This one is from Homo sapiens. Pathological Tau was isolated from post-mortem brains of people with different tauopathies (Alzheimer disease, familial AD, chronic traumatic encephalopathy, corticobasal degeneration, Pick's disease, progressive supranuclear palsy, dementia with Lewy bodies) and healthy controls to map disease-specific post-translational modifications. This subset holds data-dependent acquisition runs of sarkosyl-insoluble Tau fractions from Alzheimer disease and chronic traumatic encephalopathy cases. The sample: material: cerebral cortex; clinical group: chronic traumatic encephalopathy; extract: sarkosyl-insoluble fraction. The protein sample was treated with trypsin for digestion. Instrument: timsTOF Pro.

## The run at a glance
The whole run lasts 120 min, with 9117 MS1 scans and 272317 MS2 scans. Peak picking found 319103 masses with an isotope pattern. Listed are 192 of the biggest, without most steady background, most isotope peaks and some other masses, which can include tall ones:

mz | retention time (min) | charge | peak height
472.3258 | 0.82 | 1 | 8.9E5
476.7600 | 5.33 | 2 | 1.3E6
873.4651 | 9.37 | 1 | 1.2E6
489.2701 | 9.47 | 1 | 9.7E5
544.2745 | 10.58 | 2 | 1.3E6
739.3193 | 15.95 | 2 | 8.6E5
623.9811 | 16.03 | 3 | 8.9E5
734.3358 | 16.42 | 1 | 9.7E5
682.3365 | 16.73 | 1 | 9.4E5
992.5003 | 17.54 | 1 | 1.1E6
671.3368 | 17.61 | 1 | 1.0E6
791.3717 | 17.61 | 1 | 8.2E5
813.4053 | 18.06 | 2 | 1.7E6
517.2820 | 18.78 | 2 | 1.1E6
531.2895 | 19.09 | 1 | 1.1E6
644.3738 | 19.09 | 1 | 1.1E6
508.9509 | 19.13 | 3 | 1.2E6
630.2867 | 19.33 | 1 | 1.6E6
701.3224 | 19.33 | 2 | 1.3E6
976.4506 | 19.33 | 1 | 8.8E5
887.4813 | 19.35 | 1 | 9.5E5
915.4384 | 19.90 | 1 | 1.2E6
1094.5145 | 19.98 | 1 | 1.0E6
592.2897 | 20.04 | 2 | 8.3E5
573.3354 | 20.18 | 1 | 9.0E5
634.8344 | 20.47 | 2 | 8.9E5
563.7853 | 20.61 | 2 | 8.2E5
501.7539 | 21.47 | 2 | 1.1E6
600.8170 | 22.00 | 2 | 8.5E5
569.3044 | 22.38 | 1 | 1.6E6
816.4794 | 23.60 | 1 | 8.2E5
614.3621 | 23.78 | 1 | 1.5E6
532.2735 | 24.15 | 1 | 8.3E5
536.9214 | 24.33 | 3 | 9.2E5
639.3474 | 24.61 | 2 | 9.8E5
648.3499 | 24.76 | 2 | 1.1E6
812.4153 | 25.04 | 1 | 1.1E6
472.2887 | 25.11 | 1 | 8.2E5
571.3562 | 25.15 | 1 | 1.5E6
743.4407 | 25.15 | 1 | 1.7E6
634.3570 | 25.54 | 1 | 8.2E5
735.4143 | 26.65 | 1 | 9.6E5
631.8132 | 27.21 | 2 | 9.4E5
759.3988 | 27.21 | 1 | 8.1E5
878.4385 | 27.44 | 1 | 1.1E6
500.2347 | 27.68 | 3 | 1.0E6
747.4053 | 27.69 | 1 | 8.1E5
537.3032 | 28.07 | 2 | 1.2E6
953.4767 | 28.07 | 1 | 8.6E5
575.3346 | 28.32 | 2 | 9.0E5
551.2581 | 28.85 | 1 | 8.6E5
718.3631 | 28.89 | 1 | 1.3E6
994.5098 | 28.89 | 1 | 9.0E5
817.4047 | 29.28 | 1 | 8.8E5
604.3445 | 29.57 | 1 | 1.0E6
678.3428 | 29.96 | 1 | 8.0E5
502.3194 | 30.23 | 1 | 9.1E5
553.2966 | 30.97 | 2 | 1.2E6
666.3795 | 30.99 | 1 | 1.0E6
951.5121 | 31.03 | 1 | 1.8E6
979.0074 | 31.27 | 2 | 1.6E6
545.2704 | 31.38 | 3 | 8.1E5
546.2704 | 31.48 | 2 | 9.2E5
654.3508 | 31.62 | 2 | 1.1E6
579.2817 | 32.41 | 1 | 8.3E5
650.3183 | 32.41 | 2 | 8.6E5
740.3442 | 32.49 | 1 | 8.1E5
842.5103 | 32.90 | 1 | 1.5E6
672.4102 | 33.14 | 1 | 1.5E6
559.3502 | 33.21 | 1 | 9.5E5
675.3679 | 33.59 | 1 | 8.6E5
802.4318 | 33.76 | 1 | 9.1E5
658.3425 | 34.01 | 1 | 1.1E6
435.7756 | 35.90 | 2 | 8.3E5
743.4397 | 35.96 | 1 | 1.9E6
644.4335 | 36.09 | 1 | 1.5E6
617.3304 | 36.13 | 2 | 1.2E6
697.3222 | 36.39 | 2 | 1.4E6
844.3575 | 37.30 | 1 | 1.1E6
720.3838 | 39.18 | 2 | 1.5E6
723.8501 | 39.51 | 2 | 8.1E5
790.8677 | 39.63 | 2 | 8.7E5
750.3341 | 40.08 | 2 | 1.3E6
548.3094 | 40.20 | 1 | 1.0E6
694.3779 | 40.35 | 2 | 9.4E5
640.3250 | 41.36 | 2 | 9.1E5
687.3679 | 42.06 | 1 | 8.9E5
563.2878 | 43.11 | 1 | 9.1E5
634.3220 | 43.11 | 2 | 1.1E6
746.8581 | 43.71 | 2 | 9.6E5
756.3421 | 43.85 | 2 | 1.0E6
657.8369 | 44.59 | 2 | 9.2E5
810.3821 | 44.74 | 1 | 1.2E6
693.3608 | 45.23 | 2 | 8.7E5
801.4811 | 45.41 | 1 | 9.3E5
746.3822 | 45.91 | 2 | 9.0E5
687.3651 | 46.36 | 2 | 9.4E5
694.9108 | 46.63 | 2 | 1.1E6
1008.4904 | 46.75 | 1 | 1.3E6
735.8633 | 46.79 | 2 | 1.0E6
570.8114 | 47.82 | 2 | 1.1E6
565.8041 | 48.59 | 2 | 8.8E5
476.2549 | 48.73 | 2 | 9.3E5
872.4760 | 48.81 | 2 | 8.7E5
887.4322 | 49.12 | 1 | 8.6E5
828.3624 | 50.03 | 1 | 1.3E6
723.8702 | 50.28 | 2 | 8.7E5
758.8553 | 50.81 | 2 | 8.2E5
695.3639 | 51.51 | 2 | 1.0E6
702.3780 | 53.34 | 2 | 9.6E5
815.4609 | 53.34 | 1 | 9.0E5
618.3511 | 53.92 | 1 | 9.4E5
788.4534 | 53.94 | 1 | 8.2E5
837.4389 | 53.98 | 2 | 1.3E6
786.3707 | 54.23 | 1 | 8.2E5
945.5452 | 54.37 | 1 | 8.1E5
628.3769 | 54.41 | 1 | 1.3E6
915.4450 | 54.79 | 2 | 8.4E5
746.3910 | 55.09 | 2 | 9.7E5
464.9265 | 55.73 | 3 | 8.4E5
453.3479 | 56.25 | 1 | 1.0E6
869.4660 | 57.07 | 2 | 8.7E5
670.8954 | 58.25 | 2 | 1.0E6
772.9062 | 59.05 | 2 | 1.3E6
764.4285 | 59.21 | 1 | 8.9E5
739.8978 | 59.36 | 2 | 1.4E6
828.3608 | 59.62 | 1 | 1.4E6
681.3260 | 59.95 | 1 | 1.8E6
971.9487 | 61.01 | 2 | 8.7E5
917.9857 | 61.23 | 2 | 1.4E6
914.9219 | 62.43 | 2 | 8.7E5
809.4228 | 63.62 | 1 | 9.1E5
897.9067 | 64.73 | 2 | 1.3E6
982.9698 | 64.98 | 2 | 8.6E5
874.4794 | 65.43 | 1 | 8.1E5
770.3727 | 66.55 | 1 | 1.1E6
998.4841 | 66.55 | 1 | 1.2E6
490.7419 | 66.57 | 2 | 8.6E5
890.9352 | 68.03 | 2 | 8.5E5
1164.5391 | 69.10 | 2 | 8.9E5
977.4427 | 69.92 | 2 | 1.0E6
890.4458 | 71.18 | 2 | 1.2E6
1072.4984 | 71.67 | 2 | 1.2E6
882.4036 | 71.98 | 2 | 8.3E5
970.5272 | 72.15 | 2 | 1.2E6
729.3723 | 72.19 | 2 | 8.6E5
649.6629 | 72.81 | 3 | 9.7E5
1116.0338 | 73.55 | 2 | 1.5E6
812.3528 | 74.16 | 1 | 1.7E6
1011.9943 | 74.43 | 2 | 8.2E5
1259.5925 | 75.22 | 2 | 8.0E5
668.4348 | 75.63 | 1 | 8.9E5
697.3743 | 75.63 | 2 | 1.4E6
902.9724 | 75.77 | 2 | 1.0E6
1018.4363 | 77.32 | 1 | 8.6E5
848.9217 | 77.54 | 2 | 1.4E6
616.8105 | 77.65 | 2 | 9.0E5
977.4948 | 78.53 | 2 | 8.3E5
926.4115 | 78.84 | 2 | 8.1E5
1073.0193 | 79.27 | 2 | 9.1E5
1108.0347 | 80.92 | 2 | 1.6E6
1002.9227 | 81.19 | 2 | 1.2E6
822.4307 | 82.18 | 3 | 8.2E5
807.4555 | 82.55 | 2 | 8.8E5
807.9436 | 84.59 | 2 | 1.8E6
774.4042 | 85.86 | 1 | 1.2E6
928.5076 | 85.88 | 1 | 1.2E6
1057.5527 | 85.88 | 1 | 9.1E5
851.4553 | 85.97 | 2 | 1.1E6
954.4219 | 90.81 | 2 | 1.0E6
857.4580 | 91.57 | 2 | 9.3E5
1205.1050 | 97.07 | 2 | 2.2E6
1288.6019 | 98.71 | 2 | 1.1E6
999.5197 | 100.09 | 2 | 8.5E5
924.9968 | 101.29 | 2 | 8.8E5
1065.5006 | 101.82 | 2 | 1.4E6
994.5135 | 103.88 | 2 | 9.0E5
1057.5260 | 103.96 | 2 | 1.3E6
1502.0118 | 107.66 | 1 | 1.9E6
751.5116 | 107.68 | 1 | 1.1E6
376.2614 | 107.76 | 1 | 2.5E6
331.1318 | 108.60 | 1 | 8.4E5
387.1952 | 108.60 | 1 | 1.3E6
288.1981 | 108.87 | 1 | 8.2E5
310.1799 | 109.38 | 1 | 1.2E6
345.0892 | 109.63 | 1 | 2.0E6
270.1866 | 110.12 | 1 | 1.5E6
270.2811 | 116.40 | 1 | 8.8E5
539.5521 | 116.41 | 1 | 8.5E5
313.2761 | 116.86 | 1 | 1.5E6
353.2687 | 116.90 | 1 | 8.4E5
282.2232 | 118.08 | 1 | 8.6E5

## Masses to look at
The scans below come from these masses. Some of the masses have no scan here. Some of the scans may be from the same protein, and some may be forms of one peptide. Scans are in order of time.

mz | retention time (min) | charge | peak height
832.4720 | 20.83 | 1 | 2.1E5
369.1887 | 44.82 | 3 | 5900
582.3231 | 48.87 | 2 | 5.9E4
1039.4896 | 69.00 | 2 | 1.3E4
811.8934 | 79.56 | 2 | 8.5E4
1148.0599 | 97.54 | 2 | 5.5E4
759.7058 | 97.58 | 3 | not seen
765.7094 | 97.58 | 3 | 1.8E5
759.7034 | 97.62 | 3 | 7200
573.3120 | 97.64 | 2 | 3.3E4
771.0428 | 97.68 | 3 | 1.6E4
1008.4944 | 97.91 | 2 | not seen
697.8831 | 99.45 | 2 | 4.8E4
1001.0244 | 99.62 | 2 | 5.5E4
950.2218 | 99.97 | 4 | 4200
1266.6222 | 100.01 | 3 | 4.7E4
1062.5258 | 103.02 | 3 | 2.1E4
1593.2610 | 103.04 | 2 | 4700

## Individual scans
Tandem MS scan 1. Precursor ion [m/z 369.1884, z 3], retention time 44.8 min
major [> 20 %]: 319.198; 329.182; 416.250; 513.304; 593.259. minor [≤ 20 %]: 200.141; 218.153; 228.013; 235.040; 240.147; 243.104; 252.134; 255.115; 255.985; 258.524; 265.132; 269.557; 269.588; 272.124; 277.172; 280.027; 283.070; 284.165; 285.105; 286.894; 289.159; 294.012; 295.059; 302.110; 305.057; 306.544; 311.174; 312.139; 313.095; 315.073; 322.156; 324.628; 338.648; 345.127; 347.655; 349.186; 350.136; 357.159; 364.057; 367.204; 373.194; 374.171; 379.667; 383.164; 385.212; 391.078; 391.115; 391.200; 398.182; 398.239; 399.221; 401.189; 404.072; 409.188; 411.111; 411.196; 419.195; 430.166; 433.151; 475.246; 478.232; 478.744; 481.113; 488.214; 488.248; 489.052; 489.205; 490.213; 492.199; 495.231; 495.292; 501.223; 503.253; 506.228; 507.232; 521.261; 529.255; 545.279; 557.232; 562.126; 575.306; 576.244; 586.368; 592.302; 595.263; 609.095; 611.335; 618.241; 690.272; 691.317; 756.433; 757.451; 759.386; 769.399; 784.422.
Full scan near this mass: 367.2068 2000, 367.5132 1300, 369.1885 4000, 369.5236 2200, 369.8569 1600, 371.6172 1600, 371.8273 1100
Interpreted peaks:
- y2, 218.153
- y3, 319.198
- y4, 416.250
- y5, 513.304
- y7, 756.433
- b3, 350.136
- b4, 478.232
- b5, 593.259
- y2-H2O, 200.141
- y4-H2O, 398.239
- y4-NH3, 399.221
- y5-H2O, 495.292
- internal-DFK, 391.200
- internal-FKDP, 488.248
- internal-DFKD, 506.228
Best hit: SDFKDPPTAK (99%)
Protein: Syntaxin-binding protein 1 (STXBP1, P61764)

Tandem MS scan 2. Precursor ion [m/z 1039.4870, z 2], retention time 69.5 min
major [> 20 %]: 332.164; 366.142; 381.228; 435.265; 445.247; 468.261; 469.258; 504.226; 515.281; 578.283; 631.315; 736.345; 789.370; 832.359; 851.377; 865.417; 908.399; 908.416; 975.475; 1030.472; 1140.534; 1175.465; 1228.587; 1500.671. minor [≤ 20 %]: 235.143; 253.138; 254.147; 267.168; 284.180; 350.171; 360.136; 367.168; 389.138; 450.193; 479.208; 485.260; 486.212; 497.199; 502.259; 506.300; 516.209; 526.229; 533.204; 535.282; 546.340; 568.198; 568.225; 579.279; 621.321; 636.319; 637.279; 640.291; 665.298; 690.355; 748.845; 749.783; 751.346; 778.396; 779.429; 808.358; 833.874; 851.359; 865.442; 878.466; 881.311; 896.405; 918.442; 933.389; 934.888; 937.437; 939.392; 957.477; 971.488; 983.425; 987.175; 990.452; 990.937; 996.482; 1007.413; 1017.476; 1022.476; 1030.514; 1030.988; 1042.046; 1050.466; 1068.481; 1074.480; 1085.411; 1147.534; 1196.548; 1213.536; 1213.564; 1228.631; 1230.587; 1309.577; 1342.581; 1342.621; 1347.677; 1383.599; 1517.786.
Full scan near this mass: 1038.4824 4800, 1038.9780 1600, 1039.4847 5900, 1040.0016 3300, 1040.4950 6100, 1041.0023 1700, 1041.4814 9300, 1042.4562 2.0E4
Interpreted peaks:
- y3, 381.228
- y4, 468.261
- y5, 631.315
- y6, 778.396
- y7, 865.417
- y9, 1140.534
- y11, 1342.621
- y13, 1500.671
- y14++, 808.358
- y16++, 908.416
- b3, 350.171
- b5, 578.283
- b7, 736.345
- b8, 851.377
- b11, 1213.536
- y8-H2O, 975.475
- b3-H2O, 332.164
- b4-H2O, 445.247
- a2, 235.143
- precursor-H2O++, 1030.472
- internal-QSFY, 526.229
Best hit: VYSLDSADSFQSFYSPHK (99%)
Protein: Syntaxin-binding protein 1 (STXBP1, P61764)

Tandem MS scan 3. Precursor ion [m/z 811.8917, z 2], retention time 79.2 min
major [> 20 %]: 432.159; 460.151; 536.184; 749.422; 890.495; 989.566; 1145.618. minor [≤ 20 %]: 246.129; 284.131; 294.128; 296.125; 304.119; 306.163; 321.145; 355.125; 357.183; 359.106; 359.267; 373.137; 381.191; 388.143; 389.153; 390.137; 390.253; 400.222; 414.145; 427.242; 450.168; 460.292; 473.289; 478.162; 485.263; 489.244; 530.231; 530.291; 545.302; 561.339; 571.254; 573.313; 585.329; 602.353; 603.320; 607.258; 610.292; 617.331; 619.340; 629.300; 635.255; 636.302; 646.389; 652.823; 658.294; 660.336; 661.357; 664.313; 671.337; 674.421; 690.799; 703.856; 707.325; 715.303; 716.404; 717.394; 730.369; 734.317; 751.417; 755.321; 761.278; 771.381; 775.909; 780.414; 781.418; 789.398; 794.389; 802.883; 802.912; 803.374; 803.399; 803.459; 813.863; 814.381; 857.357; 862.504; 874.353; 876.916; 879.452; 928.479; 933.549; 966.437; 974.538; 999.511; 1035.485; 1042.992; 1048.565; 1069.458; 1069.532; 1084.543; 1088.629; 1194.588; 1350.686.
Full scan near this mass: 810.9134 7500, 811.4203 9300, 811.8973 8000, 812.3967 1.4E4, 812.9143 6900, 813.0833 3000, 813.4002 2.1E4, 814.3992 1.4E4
Interpreted peaks:
- y3, 359.267
- y5, 602.353
- y6, 749.422
- y7, 862.504
- y8, 933.549
- y9, 1048.565
- y10, 1145.618
- y10++, 573.313
- y11++, 660.336
- y12++, 703.856
- b3, 304.119
- b4, 478.162
- b7, 761.278
- b8, 874.353
- y5-NH3, 585.329
- b4-H2O, 460.151
- a4, 450.168
- precursor-H2O++, 802.883
- precursor-NH3++, 803.374
Best hit: TDSC(+71.04)PDALFNELVK (99%)
Protein: Syntaxin-binding protein 1 (STXBP1, P61764)

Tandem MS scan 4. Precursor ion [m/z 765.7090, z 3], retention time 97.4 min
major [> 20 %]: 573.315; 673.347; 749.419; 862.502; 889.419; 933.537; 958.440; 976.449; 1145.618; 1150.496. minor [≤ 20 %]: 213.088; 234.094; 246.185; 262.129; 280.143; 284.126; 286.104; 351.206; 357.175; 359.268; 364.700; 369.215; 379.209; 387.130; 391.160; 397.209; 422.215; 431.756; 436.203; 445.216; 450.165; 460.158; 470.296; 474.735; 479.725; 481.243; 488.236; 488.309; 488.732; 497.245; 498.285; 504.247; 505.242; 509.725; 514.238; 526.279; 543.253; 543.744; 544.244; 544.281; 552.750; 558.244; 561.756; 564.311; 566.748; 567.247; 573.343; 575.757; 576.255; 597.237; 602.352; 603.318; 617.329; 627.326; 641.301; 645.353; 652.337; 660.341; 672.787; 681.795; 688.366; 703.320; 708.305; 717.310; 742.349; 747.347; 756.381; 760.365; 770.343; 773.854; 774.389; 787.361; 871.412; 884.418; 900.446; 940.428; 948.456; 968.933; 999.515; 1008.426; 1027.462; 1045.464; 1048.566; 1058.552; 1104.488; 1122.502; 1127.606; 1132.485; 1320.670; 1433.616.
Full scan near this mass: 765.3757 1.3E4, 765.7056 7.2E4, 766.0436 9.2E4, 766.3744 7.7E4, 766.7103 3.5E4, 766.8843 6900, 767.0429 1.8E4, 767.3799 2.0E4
Relative to scan 3, this peptide measures about 672.34 Da heavier. Recurring here: scan 3's y5, y6, y7, y8, y9, y10, y10++ and y11++. Shifted by that mass: scan 3's b3 to 976.449 (b9 here), b4 to 1150.496 (b10 here), b7 to 1433.616 (b13 here).
Interpreted peaks:
- y2, 246.185
- y3, 359.268
- y4, 488.309
- y5, 602.352
- y6, 749.419
- y7, 862.502
- y7++, 431.756
- y8, 933.537
- y9, 1048.566
- y10, 1145.618
- y10++, 573.315
- y11++, 660.341
- b3, 280.143
- b4, 379.209
- b5, 526.279
- b6, 673.347
- b7, 774.389
- b8, 889.419
- b8++, 445.216
- b9, 976.449
- b9++, 488.732
- b10, 1150.496
- b10++, 575.757
- b12++, 681.795
- b13, 1433.616
- b13++, 717.310
- b14++, 773.854
- b17++, 968.933
- y4-H2O, 470.296
- y10-H2O, 1127.606
- y10-H2O++, 564.311
- b3-H2O, 262.129
- b7-H2O, 756.381
- b8-H2O, 871.412
- b8-H2O++, 436.203
- b9-H2O, 958.440
- b9-H2O++, 479.725
- b10-H2O, 1132.485
- b10-H2O++, 566.748
- b12-H2O++, 672.787
- b13-H2O++, 708.305
- a5, 498.285
- a6, 645.353
- a9, 948.456
- a10, 1122.502
- internal-PD, 213.088
- internal-PDA, 284.126
- internal-NEL, 357.175
- internal-FNE, 391.160
- internal-PDAL, 397.209
- internal-LFNE, 504.247
- internal-PDALF, 544.281
- b10-H2O++ M+1, 567.247
- b10++ M+1, 576.255
Best hit: AAHVFFTDSC(+71.04)PDALFNELVK (99%)
Protein: Syntaxin-binding protein 1 (STXBP1, P61764)

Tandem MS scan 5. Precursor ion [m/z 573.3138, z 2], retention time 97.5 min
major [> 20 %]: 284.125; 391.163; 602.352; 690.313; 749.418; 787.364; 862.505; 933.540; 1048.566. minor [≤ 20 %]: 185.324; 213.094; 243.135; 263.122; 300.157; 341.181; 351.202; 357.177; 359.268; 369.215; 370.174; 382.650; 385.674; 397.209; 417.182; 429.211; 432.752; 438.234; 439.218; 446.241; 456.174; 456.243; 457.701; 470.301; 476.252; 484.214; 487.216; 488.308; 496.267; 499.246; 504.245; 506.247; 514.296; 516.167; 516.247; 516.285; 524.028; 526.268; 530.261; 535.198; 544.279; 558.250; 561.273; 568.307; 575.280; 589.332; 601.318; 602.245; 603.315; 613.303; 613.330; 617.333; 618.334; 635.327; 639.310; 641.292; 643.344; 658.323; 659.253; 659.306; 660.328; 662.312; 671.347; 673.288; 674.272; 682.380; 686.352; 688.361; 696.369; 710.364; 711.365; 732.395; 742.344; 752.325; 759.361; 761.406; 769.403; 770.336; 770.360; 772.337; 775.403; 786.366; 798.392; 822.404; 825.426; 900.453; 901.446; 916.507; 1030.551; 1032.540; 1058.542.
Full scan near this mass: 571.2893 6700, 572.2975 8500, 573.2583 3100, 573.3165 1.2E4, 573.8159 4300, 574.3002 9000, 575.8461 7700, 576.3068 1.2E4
Compared with scan 3, the neutral mass is about 477.16 Da lighter. Recurring here: scan 3's y3, y5, y6, y7, y8 and y9. Moved by the same mass: scan 3's b7 to 284.125 (b3 here).
Interpreted peaks:
- y3, 359.268
- y4, 488.308
- y5, 602.352
- y6, 749.418
- y7, 862.505
- y8, 933.540
- y9, 1048.566
- b3, 284.125
- b4, 397.209
- b5, 544.279
- b6, 658.323
- b7, 787.364
- b8, 900.453
- y4-H2O, 470.301
- y6-NH3, 732.395
- y8-NH3, 916.507
- y9-H2O, 1030.551
- b5-H2O, 526.268
- b6-NH3, 641.292
- b7-NH3, 770.336
- a4, 369.215
- a5, 516.285
- internal-EL, 243.135
- internal-DAL, 300.157
- internal-NEL, 357.177
- internal-FNE, 391.163
- internal-ALFN, 446.241
- internal-NELV, 456.243
- internal-LFNE, 504.245
Best hit: PDALFNELVK (99%)
Protein: Syntaxin-binding protein 1 (STXBP1, P61764)

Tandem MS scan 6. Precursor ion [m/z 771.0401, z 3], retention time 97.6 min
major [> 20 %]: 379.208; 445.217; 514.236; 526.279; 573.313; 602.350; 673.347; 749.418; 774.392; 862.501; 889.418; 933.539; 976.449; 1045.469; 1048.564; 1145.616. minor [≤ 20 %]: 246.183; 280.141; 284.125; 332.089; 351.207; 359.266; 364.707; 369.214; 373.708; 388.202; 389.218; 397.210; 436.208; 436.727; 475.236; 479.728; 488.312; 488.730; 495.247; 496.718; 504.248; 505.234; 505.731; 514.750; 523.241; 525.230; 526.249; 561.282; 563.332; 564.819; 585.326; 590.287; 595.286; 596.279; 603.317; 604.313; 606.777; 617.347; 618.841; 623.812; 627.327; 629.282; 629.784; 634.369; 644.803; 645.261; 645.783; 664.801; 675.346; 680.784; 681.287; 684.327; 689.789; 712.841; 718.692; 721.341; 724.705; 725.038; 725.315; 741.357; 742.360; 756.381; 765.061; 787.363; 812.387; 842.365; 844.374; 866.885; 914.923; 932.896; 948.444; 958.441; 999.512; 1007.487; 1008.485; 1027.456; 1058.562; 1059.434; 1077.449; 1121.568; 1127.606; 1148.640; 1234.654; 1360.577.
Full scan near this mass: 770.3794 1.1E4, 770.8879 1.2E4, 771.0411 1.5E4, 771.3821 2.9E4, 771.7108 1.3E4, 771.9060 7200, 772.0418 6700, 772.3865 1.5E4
Relative to scan 4, the neutral mass is about 15.99 Da heavier. Recurring here: scan 4's y2, y3, y4, y5, y6, y7, y8 and y9. Shifted by that mass, divided by the ion's charge: scan 4's b12++ to 689.789, b13++ to 725.315.
Interpreted peaks:
- y2, 246.183
- y3, 359.266
- y4, 488.312
- y5, 602.350
- y6, 749.418
- y7, 862.501
- y8, 933.539
- y9, 1048.564
- b3, 280.141
- b4, 379.208
- b5, 526.279
- b6, 673.347
- b7, 774.392
- b8, 889.418
- b8++, 445.217
- b9, 976.449
- b9++, 488.730
- b12++, 689.789
- b13++, 725.315
- y5-NH3, 585.326
- y17-H2O++, 1007.487
- b7-H2O, 756.381
- b8-H2O++, 436.208
- b9-H2O, 958.441
- b9-H2O++, 479.728
- b12-H2O, 1360.577
- b12-H2O++, 680.784
- internal-LFNE, 504.248
- b12-H2O++ M+1, 681.287
Best hit: AAHVFFTDSC(+71.04)P(+15.99)DALFNELVK (65%)
Protein: Syntaxin-binding protein 1 (STXBP1, P61764), if the peptide is right

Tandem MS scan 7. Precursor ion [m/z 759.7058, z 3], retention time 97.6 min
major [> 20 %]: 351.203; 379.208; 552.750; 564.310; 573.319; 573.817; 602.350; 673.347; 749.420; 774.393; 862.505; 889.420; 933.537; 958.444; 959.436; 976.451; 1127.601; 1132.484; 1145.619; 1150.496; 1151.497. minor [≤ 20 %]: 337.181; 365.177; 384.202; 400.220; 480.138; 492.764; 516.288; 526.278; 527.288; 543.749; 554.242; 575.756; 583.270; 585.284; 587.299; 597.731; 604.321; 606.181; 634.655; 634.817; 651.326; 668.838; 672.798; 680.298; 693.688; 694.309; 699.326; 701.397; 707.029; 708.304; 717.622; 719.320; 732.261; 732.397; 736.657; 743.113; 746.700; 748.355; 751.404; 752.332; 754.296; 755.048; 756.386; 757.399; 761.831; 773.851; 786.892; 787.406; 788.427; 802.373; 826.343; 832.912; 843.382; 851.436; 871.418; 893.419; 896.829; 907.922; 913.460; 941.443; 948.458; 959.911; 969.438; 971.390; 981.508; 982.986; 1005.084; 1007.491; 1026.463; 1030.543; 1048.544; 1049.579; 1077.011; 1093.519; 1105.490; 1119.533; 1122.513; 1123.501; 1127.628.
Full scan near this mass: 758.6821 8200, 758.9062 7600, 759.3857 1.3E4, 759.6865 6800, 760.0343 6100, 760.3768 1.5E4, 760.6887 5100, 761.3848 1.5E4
Against scan 4, the neutral mass is about 18.01 Da lighter. Recurring here: scan 4's b8, b9, b10, b10++, y5, y6, y7 and y8. Shifted by that mass, divided by the ion's charge: scan 4's b12++ to 672.798, b13++ to 708.304, b17++ to 959.911, y9 to 1030.543, y10 to 1127.601.
Interpreted peaks:
- y5, 602.350
- y6, 749.420
- y7, 862.505
- y8, 933.537
- y9, 1030.543
- y10, 1127.601
- y10++, 564.310
- y11++, 651.326
- b4, 379.208
- b5, 526.278
- b6, 673.347
- b6++, 337.181
- b7, 774.393
- b8, 889.420
- b9, 976.451
- b10, 1150.496
- b10++, 575.756
- b12++, 672.798
- b13++, 708.304
- b17++, 959.911
- y6-NH3, 732.397
- y16-NH3++, 941.443
- b7-H2O, 756.386
- b8-H2O, 871.418
- b9-H2O, 958.444
- b10-H2O, 1132.484
- a9, 948.458
- internal-HVF, 384.202
- b10 M+1, 1151.497
Best hit: AAHVFFTDSC(+71.04)PD(-18.01)ALFNELVK (90%)
Protein: Syntaxin-binding protein 1 (STXBP1, P61764)

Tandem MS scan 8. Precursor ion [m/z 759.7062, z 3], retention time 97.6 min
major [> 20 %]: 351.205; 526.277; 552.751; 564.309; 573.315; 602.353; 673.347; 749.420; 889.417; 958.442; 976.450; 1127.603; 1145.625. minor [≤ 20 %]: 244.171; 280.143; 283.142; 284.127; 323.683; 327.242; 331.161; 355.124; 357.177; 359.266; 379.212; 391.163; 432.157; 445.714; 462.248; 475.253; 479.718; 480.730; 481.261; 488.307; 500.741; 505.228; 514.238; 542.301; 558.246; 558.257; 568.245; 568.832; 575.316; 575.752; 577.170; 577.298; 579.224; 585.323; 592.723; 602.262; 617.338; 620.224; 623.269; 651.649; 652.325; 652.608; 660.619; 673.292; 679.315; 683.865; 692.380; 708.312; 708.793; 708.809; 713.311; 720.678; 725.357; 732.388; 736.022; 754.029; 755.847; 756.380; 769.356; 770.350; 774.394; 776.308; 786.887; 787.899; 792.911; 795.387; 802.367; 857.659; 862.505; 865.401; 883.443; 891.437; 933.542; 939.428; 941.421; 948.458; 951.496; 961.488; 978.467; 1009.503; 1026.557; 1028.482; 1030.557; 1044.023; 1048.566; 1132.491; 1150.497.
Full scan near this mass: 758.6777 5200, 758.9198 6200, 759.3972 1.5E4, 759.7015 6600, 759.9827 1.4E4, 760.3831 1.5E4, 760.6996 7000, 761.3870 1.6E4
The same precursor as scan 7 and at about the same time. Recurring here: scan 7's b13++, y5, y6, y7, y8, y9, y10 and y10++.
Interpreted peaks:
- y3, 359.266
- y4, 488.307
- y5, 602.353
- y6, 749.420
- y7, 862.505
- y8, 933.542
- y9, 1030.557
- y10, 1127.603
- y10++, 564.309
- y19+++, 736.022
- b3, 280.143
- b4, 379.212
- b5, 526.277
- b6, 673.347
- b7, 774.394
- b8, 889.417
- b9, 976.450
- b10, 1150.497
- b10++, 575.752
- b13++, 708.312
- y5-NH3, 585.323
- y6-NH3, 732.388
- b7-H2O, 756.380
- b9-H2O, 958.442
- b9-H2O++, 479.718
- b10-H2O, 1132.491
- b14-H2O++, 755.847
- a9, 948.458
- precursor-NH3+++, 754.029
- internal-NEL, 357.177
- internal-FNE, 391.163
- b13++ M+1, 708.809
Best hit: AAHVFFTDSC(+71.04)PD(-18.01)ALFNELVK (85%)
Protein: Syntaxin-binding protein 1 (STXBP1, P61764)

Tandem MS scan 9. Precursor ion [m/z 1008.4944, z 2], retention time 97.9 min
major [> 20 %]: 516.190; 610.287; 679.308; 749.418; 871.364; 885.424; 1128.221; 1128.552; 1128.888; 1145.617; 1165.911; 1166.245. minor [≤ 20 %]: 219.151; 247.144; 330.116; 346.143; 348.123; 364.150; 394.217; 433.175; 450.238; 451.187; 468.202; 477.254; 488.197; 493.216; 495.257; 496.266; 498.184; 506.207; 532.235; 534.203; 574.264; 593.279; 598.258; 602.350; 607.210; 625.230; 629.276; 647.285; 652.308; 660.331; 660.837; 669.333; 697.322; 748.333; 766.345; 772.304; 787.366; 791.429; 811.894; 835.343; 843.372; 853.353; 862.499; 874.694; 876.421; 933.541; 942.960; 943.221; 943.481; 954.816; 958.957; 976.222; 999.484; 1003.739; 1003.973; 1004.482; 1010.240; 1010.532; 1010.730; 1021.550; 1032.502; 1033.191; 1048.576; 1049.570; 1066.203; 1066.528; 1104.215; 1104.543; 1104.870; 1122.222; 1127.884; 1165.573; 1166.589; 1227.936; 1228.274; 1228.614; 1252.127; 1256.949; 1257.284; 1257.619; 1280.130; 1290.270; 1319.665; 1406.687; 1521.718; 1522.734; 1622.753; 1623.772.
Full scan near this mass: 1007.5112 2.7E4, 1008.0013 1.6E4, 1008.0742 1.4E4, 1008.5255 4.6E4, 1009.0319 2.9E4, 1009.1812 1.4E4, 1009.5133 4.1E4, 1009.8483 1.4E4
Relative to scan 4, this peptide measures about 279.13 Da lighter. The peaks in common include scan 4's y5, y6, y7, y8, y9, y10 and y11++. Shifted by that mass: scan 4's b5 to 247.144 (b2 here), b6 to 394.217 (b3 here), b7 to 495.257 (b4 here), b8 to 610.287 (b5 here), b9 to 697.322 (b6 here).
Interpreted peaks:
- y5, 602.350
- y6, 749.418
- y7, 862.499
- y8, 933.541
- y9, 1048.576
- y10, 1145.617
- y11, 1319.665
- y11++, 660.331
- y12, 1406.687
- y13, 1521.718
- y14, 1622.753
- y14++, 811.894
- y15++, 885.424
- y16++, 958.957
- b2, 247.144
- b3, 394.217
- b4, 495.257
- b5, 610.287
- b6, 697.322
- b7, 871.364
- y15-H2O++, 876.421
- b4-H2O, 477.254
- b6-H2O, 679.308
- b7-H2O, 853.353
- a2, 219.151
- a7, 843.372
- precursor-H2O++, 999.484
- internal-FTD, 364.150
- y11++ M+1, 660.837
- y13 M+1, 1522.734
Best hit: VFFTDSC(+71.04)PDALFNELVK (99%)
Protein: Syntaxin-binding protein 1 (STXBP1, P61764)

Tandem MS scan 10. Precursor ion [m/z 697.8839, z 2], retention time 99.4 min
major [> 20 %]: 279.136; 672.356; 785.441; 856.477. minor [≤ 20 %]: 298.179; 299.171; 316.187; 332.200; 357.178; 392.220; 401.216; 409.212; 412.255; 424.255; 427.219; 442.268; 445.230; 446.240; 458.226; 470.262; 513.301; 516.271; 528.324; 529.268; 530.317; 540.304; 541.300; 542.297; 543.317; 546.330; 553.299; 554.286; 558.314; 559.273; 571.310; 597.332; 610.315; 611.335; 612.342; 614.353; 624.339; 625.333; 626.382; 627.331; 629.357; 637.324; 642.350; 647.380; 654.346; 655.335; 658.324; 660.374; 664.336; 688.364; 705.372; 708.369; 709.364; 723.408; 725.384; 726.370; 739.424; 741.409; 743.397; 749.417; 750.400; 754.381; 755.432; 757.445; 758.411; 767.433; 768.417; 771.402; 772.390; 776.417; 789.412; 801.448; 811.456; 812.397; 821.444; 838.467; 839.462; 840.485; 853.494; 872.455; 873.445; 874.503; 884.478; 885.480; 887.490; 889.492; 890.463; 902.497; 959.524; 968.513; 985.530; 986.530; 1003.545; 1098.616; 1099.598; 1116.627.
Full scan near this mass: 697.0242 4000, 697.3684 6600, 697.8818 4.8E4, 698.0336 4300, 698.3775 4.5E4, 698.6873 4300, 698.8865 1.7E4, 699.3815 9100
Interpreted peaks:
- y2, 279.136
- y3, 392.220
- y6, 723.408
- b3, 316.187
- b4, 445.230
- b5, 558.314
- b6, 672.356
- b7, 785.441
- b8, 856.477
- b9, 1003.545
- b10, 1116.627
- b3-H2O, 298.179
- b4-H2O, 427.219
- b5-H2O, 540.304
- b6-H2O, 654.346
- b6-NH3, 655.335
- b7-H2O, 767.433
- b7-NH3, 768.417
- b8-H2O, 838.467
- b9-H2O, 985.530
- b10-H2O, 1098.616
- b10-NH3, 1099.598
- a5, 530.317
- a7, 757.445
- internal-NIA, 299.171
- internal-EIN, 357.178
- internal-INIA, 412.255
- internal-NIAF, 446.240
- internal-TEIN, 458.226
- internal-EINI, 470.262
- b9-H2O M+1, 986.530
Best hit: TLTEINIAFLPY (99%)
Protein: Syntaxin-binding protein 1 (STXBP1, P61764)

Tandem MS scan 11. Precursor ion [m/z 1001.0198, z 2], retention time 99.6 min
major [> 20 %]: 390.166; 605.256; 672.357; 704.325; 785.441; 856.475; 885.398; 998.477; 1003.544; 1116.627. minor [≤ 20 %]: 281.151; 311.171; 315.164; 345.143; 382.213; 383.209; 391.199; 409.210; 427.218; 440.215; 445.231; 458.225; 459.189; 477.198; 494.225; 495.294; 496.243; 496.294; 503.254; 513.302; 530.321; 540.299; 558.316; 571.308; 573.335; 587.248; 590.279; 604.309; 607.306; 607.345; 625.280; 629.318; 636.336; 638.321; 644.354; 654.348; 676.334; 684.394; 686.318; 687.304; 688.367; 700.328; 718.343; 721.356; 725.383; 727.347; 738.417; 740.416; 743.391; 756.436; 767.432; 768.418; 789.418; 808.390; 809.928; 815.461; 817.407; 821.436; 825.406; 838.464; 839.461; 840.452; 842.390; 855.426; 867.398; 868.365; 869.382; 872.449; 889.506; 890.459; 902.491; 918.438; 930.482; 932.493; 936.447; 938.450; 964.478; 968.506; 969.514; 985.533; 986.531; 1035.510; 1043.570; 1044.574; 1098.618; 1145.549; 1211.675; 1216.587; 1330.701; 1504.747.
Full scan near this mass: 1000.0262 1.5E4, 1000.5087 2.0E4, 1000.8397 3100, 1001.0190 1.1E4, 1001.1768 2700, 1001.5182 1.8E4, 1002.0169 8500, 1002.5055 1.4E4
Compared with scan 10, the neutral mass is about 606.27 Da heavier. The peaks in common include scan 10's b4, b5, b6, b7, b8, b9 and b10. Moved by the same mass: scan 10's y2 to 885.398 (y7 here), y3 to 998.477 (y8 here).
Interpreted peaks:
- y2, 281.151
- y3, 409.210
- y4, 496.243
- y5, 625.280
- y7, 885.398
- y8, 998.477
- y9, 1145.549
- y10, 1216.587
- b4, 445.231
- b5, 558.316
- b6, 672.357
- b7, 785.441
- b8, 856.475
- b9, 1003.544
- b10, 1116.627
- y3-H2O, 391.199
- y7-NH3, 868.365
- b4-H2O, 427.218
- b5-H2O, 540.299
- b6-H2O, 654.348
- b7-H2O, 767.432
- b7-NH3, 768.418
- b8-H2O, 838.464
- b9-H2O, 985.533
- b10-H2O, 1098.618
- a5, 530.321
- internal-SQV, 315.164
- internal-ESQ, 345.143
- internal-PYE, 390.166
- internal-TEIN, 458.225
- internal-PYES, 477.198
- internal-PYESQ, 605.256
- internal-PYESQV, 704.325
- b8-H2O M+1, 839.461
- b9-H2O M+1, 986.531
Best hit: TLTEINIAFLPYESQVY (99%)
Protein: Syntaxin-binding protein 1 (STXBP1, P61764)

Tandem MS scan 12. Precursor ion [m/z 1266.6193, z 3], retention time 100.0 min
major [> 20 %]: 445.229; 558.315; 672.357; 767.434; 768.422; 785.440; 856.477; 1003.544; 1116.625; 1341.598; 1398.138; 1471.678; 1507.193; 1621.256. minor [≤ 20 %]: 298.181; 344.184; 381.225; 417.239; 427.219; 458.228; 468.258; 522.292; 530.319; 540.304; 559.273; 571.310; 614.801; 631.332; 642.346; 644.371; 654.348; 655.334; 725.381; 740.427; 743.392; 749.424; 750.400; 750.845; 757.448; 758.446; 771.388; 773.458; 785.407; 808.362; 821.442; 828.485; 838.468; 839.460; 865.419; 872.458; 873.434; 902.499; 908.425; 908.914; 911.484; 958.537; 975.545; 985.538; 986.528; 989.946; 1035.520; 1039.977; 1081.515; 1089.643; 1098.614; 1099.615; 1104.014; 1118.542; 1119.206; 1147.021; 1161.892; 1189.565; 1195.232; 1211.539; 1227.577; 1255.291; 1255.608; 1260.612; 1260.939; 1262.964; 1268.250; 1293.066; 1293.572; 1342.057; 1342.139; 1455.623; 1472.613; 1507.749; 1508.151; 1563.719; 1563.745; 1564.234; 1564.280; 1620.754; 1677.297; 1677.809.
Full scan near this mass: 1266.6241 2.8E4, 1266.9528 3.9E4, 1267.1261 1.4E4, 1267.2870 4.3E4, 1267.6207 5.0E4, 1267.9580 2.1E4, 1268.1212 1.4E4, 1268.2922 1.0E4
Against scan 2, this peptide measures about 1719.88 Da heavier. The peaks in common include scan 2's y3, y4, y7, y14++ and y16++.
Interpreted peaks:
- y3, 381.225
- y4, 468.258
- y5, 631.332
- y7, 865.419
- y10, 1227.577
- y13++, 750.845
- y14++, 808.362
- y16++, 908.425
- y17++, 989.946
- y20++, 1147.021
- y21++, 1211.539
- y22++, 1293.066
- y23++, 1341.598
- y24++, 1398.138
- y25++, 1471.678
- y26++, 1507.193
- y27++, 1563.745
- y28++, 1620.754
- y29++, 1677.297
- y31+++, 1195.232
- b4, 445.229
- b5, 558.315
- b6, 672.357
- b7, 785.440
- b8, 856.477
- b9, 1003.544
- b10, 1116.625
- b3-H2O, 298.181
- b4-H2O, 427.219
- b5-H2O, 540.304
- b6-H2O, 654.348
- b6-NH3, 655.334
- b7-H2O, 767.434
- b7-NH3, 768.422
- b8-H2O, 838.468
- b8-NH3, 839.460
- b9-H2O, 985.538
- b9-NH3, 986.528
- b10-H2O, 1098.614
- b10-NH3, 1099.615
- a5, 530.319
- a7, 757.448
- a8, 828.485
- a9, 975.545
- precursor-H2O+++, 1260.612
- precursor-NH3+++, 1260.939
- internal-LTE, 344.184
- internal-TEIN, 458.228
- y22++ M+1, 1293.572
- y28++ M+1, 1621.256
- y29++ M+1, 1677.809
Best hit: TLTEINIAFLPYESQVYSLDSADSFQSFYSPHK (99%)
Protein: Syntaxin-binding protein 1 (STXBP1, P61764)

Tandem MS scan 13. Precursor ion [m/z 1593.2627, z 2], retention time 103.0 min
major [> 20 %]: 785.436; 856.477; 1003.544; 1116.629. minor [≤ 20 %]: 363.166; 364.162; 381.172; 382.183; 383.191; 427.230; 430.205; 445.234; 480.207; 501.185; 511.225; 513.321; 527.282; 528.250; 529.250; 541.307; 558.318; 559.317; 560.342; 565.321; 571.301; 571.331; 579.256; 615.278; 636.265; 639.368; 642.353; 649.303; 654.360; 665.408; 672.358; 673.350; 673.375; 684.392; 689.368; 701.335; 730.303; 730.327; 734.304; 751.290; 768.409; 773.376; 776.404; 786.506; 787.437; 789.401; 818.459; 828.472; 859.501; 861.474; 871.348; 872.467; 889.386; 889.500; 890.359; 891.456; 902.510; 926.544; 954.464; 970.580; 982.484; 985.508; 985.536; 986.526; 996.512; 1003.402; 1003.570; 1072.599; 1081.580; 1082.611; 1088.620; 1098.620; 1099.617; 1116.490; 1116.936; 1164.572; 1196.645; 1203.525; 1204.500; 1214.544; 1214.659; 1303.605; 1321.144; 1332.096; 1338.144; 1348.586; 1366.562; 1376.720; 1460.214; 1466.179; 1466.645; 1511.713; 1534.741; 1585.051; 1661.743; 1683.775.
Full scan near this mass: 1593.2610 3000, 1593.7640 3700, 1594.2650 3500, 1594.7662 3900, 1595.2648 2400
Relative to scan 12, this peptide measures about 612.33 Da lighter. Recurring here: scan 12's b4, b5, b6, b7, b8, b9 and b10.
Interpreted peaks:
- y3, 381.172
- y4, 528.250
- y5, 615.278
- y6, 730.303
- y9, 1003.402
- y10, 1116.490
- y11, 1203.525
- y12, 1366.562
- b4, 445.234
- b5, 558.318
- b6, 672.358
- b7, 785.436
- b8, 856.477
- b9, 1003.544
- b10, 1116.629
- b12, 1376.720
- y3-H2O, 363.166
- y4-NH3, 511.225
- y8-NH3, 871.348
- y12-H2O, 1348.586
- b7-NH3, 768.409
- b9-H2O, 985.536
- b9-NH3, 986.526
- b10-H2O, 1098.620
- b10-NH3, 1099.617
- b11-NH3, 1196.645
Best hit: TLTEINIAFLPYESQVYSLDSADSFQSF (99%)
Protein: Syntaxin-binding protein 1 (STXBP1, P61764)

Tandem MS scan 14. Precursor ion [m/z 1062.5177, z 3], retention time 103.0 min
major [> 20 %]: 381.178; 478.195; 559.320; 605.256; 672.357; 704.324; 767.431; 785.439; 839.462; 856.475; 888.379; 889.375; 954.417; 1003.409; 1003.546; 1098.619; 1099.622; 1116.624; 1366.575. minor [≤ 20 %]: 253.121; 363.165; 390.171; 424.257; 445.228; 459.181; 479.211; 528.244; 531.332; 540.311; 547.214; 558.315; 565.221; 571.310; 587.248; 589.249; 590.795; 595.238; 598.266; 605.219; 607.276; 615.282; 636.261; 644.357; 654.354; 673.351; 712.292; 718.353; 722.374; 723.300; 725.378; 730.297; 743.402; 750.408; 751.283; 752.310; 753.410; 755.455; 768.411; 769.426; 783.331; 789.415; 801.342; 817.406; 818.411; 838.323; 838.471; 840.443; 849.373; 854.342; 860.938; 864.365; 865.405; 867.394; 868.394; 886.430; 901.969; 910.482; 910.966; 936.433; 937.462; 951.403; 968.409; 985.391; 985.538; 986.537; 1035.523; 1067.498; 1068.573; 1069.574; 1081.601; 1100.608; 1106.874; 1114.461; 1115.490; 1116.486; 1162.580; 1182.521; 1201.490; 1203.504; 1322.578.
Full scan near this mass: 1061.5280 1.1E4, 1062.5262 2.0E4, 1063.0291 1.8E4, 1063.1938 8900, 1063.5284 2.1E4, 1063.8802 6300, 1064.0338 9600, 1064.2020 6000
Same neutral mass as scan 13, in a different charge state and at about the same time. Recurring here: that scan's y3, y4, y5, y6, y9, y10, y11 and y12.
Interpreted peaks:
- y2, 253.121
- y3, 381.178
- y4, 528.244
- y5, 615.282
- y6, 730.297
- y7, 801.342
- y8, 888.379
- y9, 1003.409
- y10, 1116.486
- y11, 1203.504
- y12, 1366.575
- b4, 445.228
- b5, 558.315
- b6, 672.357
- b7, 785.439
- b8, 856.475
- b9, 1003.546
- b10, 1116.624
- y3-H2O, 363.165
- y6-H2O, 712.292
- y7-H2O, 783.331
- y9-H2O, 985.391
- b5-H2O, 540.311
- b6-H2O, 654.354
- b7-H2O, 767.431
- b7-NH3, 768.411
- b8-H2O, 838.471
- b8-NH3, 839.462
- b9-H2O, 985.538
- b9-NH3, 986.537
- b10-H2O, 1098.619
- b10-NH3, 1099.622
- a6, 644.357
- internal-DSFQ, 478.195
- internal-YSLD, 479.211
- internal-PYESQ, 605.256
- internal-PYESQV, 704.324
- y8 M+1, 889.375
Best hit: TLTEINIAFLPYESQVYSLDSADSFQSF (99%)
Protein: Syntaxin-binding protein 1 (STXBP1, P61764)

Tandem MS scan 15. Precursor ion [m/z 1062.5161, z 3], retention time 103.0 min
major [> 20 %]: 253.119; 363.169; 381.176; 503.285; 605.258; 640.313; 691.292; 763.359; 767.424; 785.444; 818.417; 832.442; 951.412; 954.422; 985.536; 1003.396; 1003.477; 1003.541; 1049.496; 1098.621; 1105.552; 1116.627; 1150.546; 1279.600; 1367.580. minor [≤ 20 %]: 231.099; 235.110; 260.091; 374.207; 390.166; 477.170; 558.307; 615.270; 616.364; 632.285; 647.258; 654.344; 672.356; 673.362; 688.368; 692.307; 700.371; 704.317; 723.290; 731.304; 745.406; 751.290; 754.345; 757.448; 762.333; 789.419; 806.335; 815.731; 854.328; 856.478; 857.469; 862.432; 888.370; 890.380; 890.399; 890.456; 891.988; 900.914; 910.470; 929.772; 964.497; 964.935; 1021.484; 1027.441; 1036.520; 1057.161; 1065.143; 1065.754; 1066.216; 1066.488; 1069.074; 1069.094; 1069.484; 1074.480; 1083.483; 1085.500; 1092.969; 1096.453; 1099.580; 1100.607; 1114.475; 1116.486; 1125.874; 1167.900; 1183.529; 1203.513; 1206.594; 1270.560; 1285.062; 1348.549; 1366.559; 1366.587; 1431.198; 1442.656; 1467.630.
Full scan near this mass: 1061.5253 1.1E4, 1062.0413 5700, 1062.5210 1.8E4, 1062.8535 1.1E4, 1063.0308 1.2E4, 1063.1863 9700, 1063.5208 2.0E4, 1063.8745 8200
The same precursor as scan 14 and at about the same time. The peaks in common include that scan's y2, y3, y5, y8, y9, y10, y11 and y12.
Interpreted peaks:
- y2, 253.119
- y3, 381.176
- y5, 615.270
- y8, 888.370
- y9, 1003.396
- y10, 1116.486
- y11, 1203.513
- y12, 1366.587
- b5, 558.307
- b6, 672.356
- b7, 785.444
- b8, 856.478
- b9, 1003.541
- b10, 1116.627
- y2-H2O, 235.110
- y3-H2O, 363.169
- y12-H2O, 1348.549
- b6-H2O, 654.344
- b7-H2O, 767.424
- b9-H2O, 985.536
- b10-H2O, 1098.621
- a7, 757.448
- internal-LPY, 374.207
- internal-PYE, 390.166
- internal-PYESQ, 605.258
- y12 M+1, 1367.580
Best hit: TLTEINIAFLPYESQVYSLDSADSFQSF (99%)
Protein: Syntaxin-binding protein 1 (STXBP1, P61764)

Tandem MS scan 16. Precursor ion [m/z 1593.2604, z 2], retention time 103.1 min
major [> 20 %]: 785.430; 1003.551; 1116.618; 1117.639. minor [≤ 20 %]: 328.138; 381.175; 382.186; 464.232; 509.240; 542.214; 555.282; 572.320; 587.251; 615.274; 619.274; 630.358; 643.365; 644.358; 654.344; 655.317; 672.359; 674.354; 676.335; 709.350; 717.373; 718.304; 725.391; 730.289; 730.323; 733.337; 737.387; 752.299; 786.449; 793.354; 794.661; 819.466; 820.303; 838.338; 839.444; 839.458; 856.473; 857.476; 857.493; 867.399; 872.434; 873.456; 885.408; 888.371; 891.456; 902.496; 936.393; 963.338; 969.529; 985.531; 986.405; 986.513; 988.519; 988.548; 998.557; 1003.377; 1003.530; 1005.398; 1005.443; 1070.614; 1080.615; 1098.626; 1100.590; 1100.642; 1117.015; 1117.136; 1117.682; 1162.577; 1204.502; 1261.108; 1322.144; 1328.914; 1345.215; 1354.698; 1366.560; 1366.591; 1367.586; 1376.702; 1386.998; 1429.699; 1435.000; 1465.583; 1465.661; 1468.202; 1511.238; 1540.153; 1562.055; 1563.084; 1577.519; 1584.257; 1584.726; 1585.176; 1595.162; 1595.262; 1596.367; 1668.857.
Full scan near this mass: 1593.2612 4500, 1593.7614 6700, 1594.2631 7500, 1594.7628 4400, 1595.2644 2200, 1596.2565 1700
The same precursor as scan 13 and at about the same time. Recurring here: scan 13's b6, b7, b8, b9, b10, y3, y5 and y12.
Interpreted peaks:
- y3, 381.175
- y5, 615.274
- y8, 888.371
- y12, 1366.591
- y13, 1465.661
- b6, 672.359
- b7, 785.430
- b8, 856.473
- b9, 1003.551
- b10, 1116.618
- b6-H2O, 654.344
- b6-NH3, 655.317
- b8-NH3, 839.458
- b9-H2O, 985.531
- b9-NH3, 986.513
- b10-H2O, 1098.626
- a6, 644.358
- precursor-H2O++, 1584.257
- precursor-NH3++, 1584.726
Best hit: TLTEINIAFLPYESQVYSLDSADSFQSF (90%)
Protein: Syntaxin-binding protein 1 (STXBP1, P61764)

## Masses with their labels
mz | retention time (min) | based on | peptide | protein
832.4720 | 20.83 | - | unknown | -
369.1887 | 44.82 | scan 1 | SDFKDPPTAK | STXBP1
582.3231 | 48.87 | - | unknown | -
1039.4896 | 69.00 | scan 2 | VYSLDSADSFQSFYSPHK | STXBP1
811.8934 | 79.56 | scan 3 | TDSC(+71.04)PDALFNELVK | STXBP1
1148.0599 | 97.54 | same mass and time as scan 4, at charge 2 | AAHVFFTDSC(+71.04)PDALFNELVK | STXBP1
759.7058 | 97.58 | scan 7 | AAHVFFTDSC(+71.04)PD(-18.01)ALFNELVK | STXBP1
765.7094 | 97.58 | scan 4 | AAHVFFTDSC(+71.04)PDALFNELVK | STXBP1
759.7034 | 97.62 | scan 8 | AAHVFFTDSC(+71.04)PD(-18.01)ALFNELVK | STXBP1
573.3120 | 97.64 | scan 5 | PDALFNELVK | STXBP1
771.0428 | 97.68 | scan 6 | AAHVFFTDSC(+71.04)P(+15.99)DALFNELVK (uncertain) | STXBP1, if the peptide is right
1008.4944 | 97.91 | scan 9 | VFFTDSC(+71.04)PDALFNELVK | STXBP1
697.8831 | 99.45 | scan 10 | TLTEINIAFLPY | STXBP1
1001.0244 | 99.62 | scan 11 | TLTEINIAFLPYESQVY | STXBP1
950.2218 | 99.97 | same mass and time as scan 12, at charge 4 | TLTEINIAFLPYESQVYSLDSADSFQSFYSPHK | STXBP1
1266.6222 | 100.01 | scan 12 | TLTEINIAFLPYESQVYSLDSADSFQSFYSPHK | STXBP1
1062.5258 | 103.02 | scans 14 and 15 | TLTEINIAFLPYESQVYSLDSADSFQSF | STXBP1
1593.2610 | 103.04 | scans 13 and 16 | TLTEINIAFLPYESQVYSLDSADSFQSF | STXBP1

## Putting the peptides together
- Scans 1, 2, 3, 4, 5, 7, 8, 9, 10, 11, 12, 13, 14, 15 and 16: 10 peptides of Syntaxin-binding protein 1 (STXBP1, P61764). These scans cover residues 89-98, 101-120 and 129-161 of its 594 residues. Scan 6 may belong here too.